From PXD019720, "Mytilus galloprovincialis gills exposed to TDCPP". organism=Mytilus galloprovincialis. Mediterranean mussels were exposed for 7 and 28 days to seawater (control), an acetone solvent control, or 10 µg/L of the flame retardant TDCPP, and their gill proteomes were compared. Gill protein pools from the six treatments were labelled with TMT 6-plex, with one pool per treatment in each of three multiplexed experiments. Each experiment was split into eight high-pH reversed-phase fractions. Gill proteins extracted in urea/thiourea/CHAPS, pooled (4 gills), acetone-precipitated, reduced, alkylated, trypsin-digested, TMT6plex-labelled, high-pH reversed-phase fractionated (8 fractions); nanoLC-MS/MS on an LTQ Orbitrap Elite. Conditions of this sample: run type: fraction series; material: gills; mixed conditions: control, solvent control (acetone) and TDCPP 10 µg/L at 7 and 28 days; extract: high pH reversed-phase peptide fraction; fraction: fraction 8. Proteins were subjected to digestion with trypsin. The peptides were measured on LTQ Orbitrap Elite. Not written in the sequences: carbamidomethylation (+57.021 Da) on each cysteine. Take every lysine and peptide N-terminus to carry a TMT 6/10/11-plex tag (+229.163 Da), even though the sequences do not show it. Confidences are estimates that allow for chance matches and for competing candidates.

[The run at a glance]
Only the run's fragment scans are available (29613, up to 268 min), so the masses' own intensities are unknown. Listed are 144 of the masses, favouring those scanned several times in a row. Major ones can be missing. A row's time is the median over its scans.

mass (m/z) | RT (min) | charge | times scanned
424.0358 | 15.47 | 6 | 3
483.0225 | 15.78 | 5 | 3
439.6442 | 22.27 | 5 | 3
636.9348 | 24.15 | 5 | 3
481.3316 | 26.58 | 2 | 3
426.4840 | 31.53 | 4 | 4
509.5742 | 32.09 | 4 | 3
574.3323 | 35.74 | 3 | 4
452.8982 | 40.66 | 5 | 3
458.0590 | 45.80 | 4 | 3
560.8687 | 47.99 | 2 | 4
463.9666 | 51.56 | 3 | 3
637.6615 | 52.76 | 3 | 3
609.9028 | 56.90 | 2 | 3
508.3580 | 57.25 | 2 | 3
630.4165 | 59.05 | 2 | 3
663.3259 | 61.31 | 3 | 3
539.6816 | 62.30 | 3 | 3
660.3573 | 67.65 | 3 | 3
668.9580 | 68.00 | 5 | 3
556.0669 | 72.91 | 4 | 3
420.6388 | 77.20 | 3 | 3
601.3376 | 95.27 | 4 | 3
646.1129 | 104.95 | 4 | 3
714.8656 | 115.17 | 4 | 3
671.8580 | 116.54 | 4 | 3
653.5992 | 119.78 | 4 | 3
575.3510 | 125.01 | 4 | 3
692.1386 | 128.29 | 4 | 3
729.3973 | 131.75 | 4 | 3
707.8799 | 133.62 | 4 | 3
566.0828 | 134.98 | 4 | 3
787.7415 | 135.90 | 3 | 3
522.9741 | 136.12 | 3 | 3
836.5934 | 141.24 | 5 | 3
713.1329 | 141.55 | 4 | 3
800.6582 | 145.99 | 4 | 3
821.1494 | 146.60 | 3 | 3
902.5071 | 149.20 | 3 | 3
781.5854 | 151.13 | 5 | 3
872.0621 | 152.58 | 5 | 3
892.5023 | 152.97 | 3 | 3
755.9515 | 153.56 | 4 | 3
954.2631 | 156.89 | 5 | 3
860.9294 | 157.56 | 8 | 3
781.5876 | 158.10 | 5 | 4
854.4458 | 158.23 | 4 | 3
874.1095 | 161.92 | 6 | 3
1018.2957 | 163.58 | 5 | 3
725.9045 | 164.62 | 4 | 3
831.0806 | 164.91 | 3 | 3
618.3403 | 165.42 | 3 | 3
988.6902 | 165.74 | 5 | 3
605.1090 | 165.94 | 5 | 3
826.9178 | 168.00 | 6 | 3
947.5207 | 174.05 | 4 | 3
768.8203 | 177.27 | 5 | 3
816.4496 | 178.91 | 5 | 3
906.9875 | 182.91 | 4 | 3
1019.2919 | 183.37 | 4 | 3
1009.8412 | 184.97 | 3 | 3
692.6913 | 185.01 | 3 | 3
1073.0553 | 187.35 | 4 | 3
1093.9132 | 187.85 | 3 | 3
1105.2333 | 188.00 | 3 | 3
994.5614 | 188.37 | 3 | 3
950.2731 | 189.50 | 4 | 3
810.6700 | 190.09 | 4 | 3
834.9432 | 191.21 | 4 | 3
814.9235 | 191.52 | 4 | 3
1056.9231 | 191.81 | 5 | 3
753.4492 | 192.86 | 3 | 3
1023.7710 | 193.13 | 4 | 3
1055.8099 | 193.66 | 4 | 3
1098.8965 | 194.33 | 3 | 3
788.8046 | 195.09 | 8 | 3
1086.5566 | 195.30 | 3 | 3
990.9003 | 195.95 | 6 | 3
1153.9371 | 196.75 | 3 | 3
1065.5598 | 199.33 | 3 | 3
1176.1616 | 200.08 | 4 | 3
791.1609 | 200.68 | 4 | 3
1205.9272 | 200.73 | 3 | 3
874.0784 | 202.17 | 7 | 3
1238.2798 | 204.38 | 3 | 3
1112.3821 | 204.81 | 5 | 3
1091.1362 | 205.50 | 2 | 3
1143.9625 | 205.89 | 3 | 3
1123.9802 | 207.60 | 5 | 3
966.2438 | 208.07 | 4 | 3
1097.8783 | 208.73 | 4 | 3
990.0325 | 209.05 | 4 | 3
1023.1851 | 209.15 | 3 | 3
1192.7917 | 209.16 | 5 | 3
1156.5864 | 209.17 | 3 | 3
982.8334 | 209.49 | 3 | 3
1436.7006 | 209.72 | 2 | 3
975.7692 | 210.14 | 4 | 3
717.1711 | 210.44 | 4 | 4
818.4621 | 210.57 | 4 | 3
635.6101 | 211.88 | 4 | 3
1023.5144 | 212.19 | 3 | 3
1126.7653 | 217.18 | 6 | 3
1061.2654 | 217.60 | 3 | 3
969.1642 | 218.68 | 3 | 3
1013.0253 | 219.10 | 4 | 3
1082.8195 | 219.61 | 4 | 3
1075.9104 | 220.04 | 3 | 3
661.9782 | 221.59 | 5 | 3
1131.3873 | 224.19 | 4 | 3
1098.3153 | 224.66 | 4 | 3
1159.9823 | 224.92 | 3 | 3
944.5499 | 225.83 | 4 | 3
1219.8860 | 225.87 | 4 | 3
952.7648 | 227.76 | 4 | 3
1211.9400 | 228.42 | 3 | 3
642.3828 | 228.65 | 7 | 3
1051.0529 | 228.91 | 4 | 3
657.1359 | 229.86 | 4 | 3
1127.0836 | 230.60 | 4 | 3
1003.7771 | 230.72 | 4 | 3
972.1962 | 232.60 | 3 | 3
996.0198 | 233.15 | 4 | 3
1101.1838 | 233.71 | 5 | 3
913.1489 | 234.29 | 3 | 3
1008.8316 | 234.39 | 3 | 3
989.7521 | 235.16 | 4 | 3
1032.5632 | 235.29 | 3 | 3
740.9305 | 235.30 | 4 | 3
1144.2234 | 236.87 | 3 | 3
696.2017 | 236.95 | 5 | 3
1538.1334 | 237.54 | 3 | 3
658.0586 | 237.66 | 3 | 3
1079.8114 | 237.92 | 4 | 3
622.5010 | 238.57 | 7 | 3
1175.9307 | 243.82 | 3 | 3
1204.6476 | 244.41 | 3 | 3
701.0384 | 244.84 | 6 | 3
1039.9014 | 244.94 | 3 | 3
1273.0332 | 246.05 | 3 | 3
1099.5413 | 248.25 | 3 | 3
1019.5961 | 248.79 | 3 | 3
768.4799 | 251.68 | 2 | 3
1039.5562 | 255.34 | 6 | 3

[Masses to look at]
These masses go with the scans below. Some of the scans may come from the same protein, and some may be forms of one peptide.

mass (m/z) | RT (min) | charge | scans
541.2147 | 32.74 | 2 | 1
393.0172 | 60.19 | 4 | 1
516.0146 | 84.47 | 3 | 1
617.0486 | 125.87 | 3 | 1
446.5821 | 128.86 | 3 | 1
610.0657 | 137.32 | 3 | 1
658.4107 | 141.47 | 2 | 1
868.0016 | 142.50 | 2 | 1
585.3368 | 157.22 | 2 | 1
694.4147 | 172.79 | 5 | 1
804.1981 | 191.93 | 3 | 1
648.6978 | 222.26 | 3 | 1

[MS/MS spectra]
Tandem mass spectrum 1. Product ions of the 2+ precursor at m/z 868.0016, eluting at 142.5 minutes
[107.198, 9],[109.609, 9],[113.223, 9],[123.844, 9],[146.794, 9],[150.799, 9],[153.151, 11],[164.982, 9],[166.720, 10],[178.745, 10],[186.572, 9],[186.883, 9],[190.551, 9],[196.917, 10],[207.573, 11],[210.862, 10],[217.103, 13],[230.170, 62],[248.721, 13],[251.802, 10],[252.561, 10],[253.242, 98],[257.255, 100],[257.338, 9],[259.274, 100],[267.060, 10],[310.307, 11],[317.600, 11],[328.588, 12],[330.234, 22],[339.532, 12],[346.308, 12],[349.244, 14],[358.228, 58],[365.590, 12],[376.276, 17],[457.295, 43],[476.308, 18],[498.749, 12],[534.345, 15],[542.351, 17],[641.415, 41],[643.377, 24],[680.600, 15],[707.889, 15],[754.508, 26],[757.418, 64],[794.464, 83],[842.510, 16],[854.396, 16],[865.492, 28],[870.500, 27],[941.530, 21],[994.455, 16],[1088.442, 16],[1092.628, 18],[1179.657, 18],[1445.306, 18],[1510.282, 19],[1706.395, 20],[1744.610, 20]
Peptide call: QVWNLAPYGTK, probability 99%
Peak annotations:
- y5, 794.464
- b4, 757.418
- tag ion, 230.170
- b1, 358.228
- b2, 457.295
- y6, 865.492
- b5, 870.500
- b3, 643.377
- a1, 330.234
- b6, 941.530
- y8, 1092.628
- y1, 376.276
- a5, 842.510
- y3, 534.345

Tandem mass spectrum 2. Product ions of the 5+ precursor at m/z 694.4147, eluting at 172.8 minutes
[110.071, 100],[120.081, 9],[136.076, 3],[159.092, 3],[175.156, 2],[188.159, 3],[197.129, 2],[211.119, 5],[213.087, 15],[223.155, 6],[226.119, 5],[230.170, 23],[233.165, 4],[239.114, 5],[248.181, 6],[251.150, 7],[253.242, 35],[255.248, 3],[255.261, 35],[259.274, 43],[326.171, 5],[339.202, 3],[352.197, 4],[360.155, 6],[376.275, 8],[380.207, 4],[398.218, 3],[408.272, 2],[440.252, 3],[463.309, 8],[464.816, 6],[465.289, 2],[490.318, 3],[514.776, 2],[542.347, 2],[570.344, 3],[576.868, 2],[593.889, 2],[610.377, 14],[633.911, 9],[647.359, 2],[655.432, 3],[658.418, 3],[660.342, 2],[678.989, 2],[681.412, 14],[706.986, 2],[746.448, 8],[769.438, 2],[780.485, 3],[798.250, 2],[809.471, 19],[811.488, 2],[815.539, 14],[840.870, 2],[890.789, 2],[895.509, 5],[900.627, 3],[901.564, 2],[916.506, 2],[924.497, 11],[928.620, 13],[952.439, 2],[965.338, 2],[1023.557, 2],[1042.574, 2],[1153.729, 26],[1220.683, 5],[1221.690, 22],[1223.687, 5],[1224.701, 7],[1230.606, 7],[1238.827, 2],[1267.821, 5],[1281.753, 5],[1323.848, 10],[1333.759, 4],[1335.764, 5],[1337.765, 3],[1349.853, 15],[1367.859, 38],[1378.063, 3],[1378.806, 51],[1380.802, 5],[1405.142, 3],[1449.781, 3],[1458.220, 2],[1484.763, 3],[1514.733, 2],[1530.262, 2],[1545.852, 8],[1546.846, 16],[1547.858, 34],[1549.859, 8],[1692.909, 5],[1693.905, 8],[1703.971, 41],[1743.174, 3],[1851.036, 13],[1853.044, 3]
Peptide call: IKDLPQLTHLFPDIPKDQAFSK, probability 99%
Peak annotations:
- imm. H, 110.071
- y8, 1378.806
- y11, 1703.971
- b8, 1367.859
- b6, 1153.729
- tag ion, 230.170
- y5, 809.471
- internal PD, 213.087
- b8-18, 1349.853
- b3, 815.539
- y3, 610.377
- y4, 681.412
- y12, 1851.036
- b4, 928.620
- y6, 924.497
- b7^2, 633.911
- imm. F, 120.081
- y2, 463.309
- y9^2, 746.448
- y1, 376.275
- internal HL, 251.150
- b4^2, 464.816
- y2-18^2, 223.155
- internal FPD, 360.155
- internal TH, 239.114
- y7, 1281.753
- internal PDIPKD, 895.509
- internal DLP, 326.171
- internal PQ, 226.119
- internal TH-28, 211.119
- internal LTH, 352.197
- a4, 900.627
- internal HLF, 398.218
- internal PQLT, 440.252
- internal PKD, 570.344
- internal LPQ, 339.202
- internal PDIPK, 780.485
- y14-17^2, 1042.574
- internal PKDQA, 769.438
- internal PKDQAF, 916.506
- b3^2, 408.272

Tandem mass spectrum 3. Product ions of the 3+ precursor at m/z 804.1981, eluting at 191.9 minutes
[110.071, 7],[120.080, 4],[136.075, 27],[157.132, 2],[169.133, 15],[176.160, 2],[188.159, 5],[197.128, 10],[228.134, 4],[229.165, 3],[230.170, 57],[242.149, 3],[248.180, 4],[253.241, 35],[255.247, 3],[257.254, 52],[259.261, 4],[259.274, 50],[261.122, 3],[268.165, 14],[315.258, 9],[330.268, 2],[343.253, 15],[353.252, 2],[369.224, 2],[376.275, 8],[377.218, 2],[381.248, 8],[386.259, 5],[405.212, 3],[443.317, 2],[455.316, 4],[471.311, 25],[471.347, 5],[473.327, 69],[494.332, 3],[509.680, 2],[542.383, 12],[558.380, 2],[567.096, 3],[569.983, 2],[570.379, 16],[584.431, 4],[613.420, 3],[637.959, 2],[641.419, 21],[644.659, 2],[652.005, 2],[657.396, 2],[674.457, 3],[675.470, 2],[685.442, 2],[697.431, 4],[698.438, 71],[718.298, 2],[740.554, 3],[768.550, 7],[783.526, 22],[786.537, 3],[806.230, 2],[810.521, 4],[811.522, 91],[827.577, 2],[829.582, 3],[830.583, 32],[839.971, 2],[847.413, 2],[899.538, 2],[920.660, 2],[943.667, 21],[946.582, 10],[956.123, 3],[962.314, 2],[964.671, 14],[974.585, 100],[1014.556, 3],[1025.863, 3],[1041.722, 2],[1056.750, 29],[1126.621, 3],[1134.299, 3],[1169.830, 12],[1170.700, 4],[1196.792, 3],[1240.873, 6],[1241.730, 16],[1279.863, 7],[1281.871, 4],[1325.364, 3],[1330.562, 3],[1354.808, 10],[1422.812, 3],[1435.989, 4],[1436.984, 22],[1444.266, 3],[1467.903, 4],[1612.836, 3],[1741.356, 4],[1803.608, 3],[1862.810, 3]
Peptide call: LQVAGLYPVAILIKPK, probability 99%
Peak annotations:
- b7, 974.585
- b6, 811.522
- b5, 698.438
- y2, 473.327
- tag ion, 230.170
- y3, 830.583
- y5, 1056.750
- imm. Y, 136.075
- b2, 471.311
- a6, 783.526
- y9, 1436.984
- y4, 943.667
- b4, 641.419
- b10, 1241.730
- b3, 570.379
- internal PV-28, 169.133
- b1, 343.253
- internal PVA, 268.165
- a3, 542.383
- y6, 1169.830
- internal PV, 197.128
- a1, 315.258
- y1, 376.275
- internal PVAI, 381.248
- y7, 1240.873
- internal IK, 471.347
- internal LIK, 584.431
- b9, 1170.700
- b12, 1467.903
- internal QV, 228.134
- y2-18, 455.316
- internal AGL, 242.149
- a4, 613.420
- internal PVAIL, 494.332
- internal AGLY, 405.212
- internal YP, 261.122
- a2, 443.317

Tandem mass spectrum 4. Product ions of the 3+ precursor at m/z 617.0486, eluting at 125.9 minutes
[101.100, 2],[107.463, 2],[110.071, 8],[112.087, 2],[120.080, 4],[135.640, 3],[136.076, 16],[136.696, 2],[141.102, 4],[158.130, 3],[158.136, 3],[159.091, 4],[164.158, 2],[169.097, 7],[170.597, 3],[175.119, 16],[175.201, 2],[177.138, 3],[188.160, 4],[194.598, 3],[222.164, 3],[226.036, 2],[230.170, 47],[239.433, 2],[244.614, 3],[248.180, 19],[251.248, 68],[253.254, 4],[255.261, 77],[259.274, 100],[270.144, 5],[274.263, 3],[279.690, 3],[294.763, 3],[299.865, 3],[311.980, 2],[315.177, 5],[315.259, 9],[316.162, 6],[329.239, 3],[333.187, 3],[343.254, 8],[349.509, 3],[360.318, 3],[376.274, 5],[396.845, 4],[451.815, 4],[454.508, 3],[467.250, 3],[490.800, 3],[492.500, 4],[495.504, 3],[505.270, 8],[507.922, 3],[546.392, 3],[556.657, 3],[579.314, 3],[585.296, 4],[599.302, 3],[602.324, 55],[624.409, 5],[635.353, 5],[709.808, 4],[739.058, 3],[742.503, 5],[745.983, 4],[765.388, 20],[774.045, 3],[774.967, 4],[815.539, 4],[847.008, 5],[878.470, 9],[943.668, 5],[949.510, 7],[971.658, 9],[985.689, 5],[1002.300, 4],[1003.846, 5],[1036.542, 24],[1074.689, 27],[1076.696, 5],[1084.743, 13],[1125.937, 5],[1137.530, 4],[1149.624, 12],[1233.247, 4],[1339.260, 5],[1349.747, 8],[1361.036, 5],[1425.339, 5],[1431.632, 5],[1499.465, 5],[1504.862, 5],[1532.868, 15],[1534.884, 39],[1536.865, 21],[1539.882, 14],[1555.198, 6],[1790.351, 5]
Peptide call: LKLSALYPATTGR, probability 99%
Peak annotations:
- y6, 602.324
- tag ion, 230.170
- y10, 1036.542
- y7, 765.388
- imm. Y, 136.076
- y1, 175.119
- b6, 1084.743
- y11, 1149.624
- b5, 971.658
- a1, 315.259
- y8, 878.470
- y5, 505.270
- b1, 343.254
- y9, 949.510
- y3-17, 316.162
- internal PAT, 270.144
- y3-18, 315.177
- b7^2, 624.409
- a5, 943.668
- y6-17, 585.296
- y3, 333.187
- imm. R-17, 112.087

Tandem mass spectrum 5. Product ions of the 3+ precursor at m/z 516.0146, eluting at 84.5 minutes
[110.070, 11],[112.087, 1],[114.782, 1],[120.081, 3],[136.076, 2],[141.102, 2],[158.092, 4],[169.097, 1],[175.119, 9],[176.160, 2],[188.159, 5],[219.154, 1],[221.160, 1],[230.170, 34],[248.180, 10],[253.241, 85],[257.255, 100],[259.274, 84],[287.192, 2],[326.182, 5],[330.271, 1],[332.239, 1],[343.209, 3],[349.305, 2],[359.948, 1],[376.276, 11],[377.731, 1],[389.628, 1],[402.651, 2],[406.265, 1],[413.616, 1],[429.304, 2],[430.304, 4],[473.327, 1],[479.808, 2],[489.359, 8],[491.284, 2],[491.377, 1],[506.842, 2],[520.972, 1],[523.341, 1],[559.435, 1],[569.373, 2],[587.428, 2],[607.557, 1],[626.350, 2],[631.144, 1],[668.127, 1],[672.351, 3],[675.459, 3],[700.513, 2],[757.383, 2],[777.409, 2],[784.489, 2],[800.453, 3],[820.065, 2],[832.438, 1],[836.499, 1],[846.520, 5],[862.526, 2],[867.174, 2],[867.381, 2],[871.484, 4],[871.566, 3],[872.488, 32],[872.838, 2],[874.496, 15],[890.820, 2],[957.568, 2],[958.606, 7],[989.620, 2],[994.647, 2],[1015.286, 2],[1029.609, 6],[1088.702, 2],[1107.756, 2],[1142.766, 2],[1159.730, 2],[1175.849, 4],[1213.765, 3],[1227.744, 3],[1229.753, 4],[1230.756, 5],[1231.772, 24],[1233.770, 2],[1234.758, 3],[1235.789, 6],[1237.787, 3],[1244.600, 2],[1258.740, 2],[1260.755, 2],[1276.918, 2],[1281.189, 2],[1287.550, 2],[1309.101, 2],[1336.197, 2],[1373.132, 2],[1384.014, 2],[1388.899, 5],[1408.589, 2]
Peptide call: KLGNSVLK, probability 90%
Peak annotations:
- tag ion, 230.170
- y1, 376.276
- y2, 489.359
- b5, 958.606
- y6, 846.520
- y4, 675.459
- b5^2, 479.808
- b1, 587.428
- b2, 700.513
- a1, 559.435

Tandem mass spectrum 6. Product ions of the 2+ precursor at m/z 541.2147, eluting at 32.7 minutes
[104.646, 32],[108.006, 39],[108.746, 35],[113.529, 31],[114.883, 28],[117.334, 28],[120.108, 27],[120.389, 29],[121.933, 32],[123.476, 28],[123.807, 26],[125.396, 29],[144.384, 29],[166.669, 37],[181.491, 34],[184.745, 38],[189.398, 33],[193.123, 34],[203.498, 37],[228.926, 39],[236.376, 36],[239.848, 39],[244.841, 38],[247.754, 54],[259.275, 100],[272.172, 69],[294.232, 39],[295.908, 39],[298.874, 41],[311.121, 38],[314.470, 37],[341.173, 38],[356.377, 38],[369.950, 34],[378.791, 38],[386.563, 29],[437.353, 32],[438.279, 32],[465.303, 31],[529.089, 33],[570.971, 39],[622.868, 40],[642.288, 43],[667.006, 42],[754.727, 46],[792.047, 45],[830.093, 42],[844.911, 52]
Peptide call: not identified

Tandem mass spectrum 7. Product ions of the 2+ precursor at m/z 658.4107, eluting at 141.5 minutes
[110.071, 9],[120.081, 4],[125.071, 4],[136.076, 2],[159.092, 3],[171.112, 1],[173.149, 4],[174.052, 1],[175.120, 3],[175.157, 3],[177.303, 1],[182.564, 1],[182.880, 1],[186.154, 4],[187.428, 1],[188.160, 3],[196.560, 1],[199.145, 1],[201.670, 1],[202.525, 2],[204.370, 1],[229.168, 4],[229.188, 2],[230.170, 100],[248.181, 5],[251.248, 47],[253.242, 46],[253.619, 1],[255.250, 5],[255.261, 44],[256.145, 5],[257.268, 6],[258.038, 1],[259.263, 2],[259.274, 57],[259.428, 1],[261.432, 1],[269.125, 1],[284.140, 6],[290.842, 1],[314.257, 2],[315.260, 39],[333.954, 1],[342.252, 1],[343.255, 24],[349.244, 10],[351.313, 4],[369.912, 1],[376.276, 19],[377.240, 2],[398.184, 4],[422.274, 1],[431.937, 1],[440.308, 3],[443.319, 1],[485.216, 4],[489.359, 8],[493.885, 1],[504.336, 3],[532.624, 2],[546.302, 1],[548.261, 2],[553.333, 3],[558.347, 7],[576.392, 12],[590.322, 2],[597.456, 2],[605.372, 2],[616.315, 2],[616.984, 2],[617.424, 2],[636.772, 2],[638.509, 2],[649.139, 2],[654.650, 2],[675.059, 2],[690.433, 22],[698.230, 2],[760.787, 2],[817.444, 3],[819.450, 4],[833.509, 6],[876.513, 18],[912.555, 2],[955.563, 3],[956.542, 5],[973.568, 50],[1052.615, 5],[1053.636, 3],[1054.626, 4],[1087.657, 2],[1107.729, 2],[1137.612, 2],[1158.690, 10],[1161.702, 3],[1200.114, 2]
Peptide call: IPWNSLK, probability 85% / other, probability 15%
Peak annotations:
- tag ion, 230.170
- y6, 973.568
- a1, 315.260
- b1, 343.255
- y4, 690.433
- y1, 376.276
- y5, 876.513
- y3, 576.392
- y2, 489.359
- y6-17, 956.542
- internal PWNS, 485.216
- internal PWN, 398.184
- imm. W, 159.092
- b2, 440.308
- y6-18, 955.563

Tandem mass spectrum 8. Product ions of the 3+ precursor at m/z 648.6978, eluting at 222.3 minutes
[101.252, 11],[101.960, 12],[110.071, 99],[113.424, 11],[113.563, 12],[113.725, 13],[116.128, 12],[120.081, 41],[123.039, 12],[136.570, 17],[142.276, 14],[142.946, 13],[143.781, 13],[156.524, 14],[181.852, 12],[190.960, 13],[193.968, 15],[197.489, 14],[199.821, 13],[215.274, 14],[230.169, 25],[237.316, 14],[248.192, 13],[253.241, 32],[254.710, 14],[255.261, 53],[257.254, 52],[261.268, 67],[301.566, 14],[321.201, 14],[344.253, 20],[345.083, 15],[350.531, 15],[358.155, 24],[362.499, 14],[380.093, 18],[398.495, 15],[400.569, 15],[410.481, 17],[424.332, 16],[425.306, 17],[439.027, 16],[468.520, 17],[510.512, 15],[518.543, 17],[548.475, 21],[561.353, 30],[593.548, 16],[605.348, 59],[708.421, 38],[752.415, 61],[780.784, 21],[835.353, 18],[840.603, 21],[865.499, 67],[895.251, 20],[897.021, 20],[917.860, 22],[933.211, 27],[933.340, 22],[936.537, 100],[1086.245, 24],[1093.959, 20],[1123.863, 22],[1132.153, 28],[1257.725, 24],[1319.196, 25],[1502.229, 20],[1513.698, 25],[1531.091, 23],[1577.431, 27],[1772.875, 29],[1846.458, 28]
Peptide call: LFDFLAHYFGQK, probability 50% / LFDFIAHYFGQK, probability 50%
Peak annotations (best match):
- b6, 936.537
- imm. H, 110.071
- b5, 865.499
- b4, 752.415
- b3, 605.348
- imm. F, 120.081
- y4, 708.421
- y3, 561.353
- tag ion, 230.169

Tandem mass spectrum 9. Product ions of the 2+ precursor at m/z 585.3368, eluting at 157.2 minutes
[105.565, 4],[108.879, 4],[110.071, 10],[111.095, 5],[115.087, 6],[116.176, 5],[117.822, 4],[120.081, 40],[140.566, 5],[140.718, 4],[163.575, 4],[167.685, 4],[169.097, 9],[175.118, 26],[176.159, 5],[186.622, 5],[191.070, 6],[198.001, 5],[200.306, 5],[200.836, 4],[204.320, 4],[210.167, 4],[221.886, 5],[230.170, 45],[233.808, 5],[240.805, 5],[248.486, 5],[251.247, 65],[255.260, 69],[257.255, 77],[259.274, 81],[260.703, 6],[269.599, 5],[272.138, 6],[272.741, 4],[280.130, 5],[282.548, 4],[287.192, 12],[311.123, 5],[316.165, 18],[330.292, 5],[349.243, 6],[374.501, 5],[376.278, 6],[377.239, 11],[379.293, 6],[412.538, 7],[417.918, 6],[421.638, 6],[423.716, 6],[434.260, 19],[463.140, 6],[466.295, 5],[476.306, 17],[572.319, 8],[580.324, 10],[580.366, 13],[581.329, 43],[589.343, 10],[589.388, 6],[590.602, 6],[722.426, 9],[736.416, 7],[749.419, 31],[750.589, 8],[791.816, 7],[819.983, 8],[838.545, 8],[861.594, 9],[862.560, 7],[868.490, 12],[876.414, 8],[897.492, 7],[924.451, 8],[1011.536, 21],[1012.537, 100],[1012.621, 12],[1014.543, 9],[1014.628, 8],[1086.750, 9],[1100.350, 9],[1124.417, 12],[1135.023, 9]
Peptide call: GFFPAFVR, probability 95%
Peak annotations:
- tag ion, 230.170
- b3, 581.329
- imm. F, 120.081
- b5, 749.419
- y1, 175.118
- b2, 434.260
- b1, 287.192
- y5, 589.343
- y5-17, 572.319
- y6, 736.416

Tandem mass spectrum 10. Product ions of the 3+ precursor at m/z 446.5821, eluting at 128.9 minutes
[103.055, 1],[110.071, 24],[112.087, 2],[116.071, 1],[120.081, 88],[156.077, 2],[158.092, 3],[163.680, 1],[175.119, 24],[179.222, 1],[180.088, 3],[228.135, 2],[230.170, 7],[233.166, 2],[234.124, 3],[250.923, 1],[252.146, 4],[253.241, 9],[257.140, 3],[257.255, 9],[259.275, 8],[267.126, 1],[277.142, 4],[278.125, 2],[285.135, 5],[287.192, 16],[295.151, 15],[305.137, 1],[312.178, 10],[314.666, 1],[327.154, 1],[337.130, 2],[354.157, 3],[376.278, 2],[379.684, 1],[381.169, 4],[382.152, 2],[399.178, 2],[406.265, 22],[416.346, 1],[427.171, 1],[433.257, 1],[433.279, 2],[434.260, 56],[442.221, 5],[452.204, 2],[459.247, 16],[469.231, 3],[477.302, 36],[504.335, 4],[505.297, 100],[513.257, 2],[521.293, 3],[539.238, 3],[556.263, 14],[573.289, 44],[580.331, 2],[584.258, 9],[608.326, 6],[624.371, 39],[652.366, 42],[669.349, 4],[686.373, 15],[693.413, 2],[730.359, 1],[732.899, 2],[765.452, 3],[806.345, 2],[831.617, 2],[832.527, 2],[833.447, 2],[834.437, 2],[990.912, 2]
Peptide call: GFAFINFHR, probability 99%
Peak annotations:
- b3, 505.297
- imm. F, 120.081
- b2, 434.260
- y4, 573.289
- b4, 652.366
- a4, 624.371
- a3, 477.302
- y1, 175.119
- imm. H, 110.071
- a2, 406.265
- b1, 287.192
- y3, 459.247
- y5, 686.373
- y2-17, 295.151
- y4-17, 556.263
- y2, 312.178
- tag ion, 230.170
- internal FH, 285.135
- y3-17, 442.221
- y5-17, 669.349
- y1-17, 158.092
- internal FH-28, 257.140
- b5, 765.452
- y6, 833.447
- internal NFH, 399.178
- imm. R-17, 112.087
- internal IN, 228.135

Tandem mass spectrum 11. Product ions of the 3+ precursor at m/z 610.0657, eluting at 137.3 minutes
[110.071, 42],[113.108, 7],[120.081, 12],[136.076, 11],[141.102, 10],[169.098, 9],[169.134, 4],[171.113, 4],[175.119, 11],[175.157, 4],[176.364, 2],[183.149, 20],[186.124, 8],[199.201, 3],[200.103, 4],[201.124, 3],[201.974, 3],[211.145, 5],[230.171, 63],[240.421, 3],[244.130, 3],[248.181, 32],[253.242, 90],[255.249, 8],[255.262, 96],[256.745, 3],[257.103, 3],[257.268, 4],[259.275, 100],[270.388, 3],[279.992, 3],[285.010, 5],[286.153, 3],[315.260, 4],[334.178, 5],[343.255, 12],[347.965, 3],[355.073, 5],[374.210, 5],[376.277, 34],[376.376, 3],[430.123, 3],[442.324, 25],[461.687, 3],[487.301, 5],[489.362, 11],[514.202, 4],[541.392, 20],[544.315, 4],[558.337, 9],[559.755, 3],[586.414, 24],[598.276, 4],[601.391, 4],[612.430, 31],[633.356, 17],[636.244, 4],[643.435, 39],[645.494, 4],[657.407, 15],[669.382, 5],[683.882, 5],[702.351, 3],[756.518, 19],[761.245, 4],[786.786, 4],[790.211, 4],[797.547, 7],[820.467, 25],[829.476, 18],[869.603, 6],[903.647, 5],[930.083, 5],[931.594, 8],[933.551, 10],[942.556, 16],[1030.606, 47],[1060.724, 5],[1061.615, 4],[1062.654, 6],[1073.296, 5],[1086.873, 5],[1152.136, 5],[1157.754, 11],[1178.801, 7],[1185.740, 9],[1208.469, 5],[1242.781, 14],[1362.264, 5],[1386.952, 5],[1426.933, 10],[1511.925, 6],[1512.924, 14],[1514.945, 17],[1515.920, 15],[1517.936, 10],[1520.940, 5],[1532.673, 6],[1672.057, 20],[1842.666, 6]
Peptide call: YTRPVIILGPLK, probability 99%
Peak annotations:
- tag ion, 230.171
- y4, 643.435
- y1, 376.277
- y3, 586.414
- y5, 756.518
- b5-17, 829.476
- b3-17, 633.356
- b6-17, 942.556
- b9, 1242.781
- y2, 489.362
- imm. Y, 136.076
- y9, 1178.801
- y6, 869.603

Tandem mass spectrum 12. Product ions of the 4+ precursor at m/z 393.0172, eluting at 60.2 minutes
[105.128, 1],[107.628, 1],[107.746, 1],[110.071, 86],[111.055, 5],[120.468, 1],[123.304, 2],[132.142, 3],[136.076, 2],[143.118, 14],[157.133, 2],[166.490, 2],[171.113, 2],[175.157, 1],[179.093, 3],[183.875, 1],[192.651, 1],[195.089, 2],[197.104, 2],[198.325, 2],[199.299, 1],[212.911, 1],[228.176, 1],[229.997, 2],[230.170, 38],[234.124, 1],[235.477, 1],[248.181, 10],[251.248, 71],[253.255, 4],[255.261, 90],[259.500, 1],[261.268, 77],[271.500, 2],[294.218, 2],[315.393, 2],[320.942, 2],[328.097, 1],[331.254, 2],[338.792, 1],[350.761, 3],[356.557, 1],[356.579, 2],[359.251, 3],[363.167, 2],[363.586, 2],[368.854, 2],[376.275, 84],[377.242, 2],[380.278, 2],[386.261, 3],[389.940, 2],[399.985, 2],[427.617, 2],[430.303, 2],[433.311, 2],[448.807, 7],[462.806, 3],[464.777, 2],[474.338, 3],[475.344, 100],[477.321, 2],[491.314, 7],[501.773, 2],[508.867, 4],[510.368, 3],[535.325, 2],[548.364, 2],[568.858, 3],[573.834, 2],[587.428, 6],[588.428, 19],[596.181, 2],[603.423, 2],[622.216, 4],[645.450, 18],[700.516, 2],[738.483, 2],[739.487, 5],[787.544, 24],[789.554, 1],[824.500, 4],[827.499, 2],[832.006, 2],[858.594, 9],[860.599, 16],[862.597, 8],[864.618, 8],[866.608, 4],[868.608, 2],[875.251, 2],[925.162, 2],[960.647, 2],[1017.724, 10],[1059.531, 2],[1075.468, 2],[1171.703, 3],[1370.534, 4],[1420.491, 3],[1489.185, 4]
Peptide call: KLSHGIVK, probability 99%
Peak annotations:
- y2, 475.344
- imm. H, 110.071
- y1, 376.275
- tag ion, 230.170
- b3, 787.544
- y3, 588.428
- y4, 645.450
- internal GI-28, 143.118
- b5^2, 491.314
- b1, 587.428
- b2^2, 350.761
- y1-17, 359.251
- b4^2, 462.806
- b2, 700.516
- internal GI, 171.113
- internal HG, 195.089
- b1^2, 294.218

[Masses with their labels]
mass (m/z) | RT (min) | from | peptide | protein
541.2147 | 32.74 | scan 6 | unknown | -
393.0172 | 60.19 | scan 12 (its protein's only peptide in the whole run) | KLSHGIVK | Periplasmic divalent cation tolerance protein (A0A8B6HSX7) (rests on one peptide)
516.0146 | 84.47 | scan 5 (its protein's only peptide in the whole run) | KLGNSVLK | Spectrin beta (A0A8B6F9T9) (rests on one peptide)
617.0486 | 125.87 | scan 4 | LKLSALYPATTGR | Peroxiredoxin 6, 1-Cys peroxiredoxin (A0A8B6FA66)
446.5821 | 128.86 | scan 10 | GFAFINFHR | Eukaryotic translation initiation factor 3 subunit G (A0A8B6FYC3)
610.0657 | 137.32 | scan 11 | YTRPVIILGPLK | Disks large protein 1 (A0A8B6ENN7)
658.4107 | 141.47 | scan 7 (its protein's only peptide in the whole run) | IPWNSLK | Dynein heavy chain, axonemal (A0A8B6FDU3) (rests on one peptide)
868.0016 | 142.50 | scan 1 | QVWNLAPYGTK | Signal transducer and activator of transcription 5B (A0A8B6BH13)
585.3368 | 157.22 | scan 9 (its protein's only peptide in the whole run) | GFFPAFVR | Solute carrier family 25 (Mitochondrial dicarboxylate transporter), member 10 (A0A8B6BRX3) (rests on one peptide)
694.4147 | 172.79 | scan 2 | IKDLPQLTHLFPDIPKDQAFSK | Signal transducer and activator of transcription 5B (A0A8B6BH13)
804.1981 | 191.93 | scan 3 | LQVAGLYPVAILIKPK | Disks large protein 1 (A0A8B6ENN7)
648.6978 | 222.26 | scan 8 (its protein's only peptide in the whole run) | LFDFLAHYFGQK (I or L uncertain) | Serine/threonine-protein phosphatase 6 regulatory ankyrin repeat subunit B (A0A8B6F8G0) (rests on one peptide)

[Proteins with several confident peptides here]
- Scans 1 and 2: 2 peptides of Signal transducer and activator of transcription 5B (MGAL_10B093535, A0A8B6BH13). These scans cover residues 51-61 and 72-93 of its 210 residues.
- Scans 3 and 11: 2 peptides of Disks large protein 1 (MGAL_10B041582, A0A8B6ENN7). These scans cover residues 600-611 and 705-720 of its 791 residues.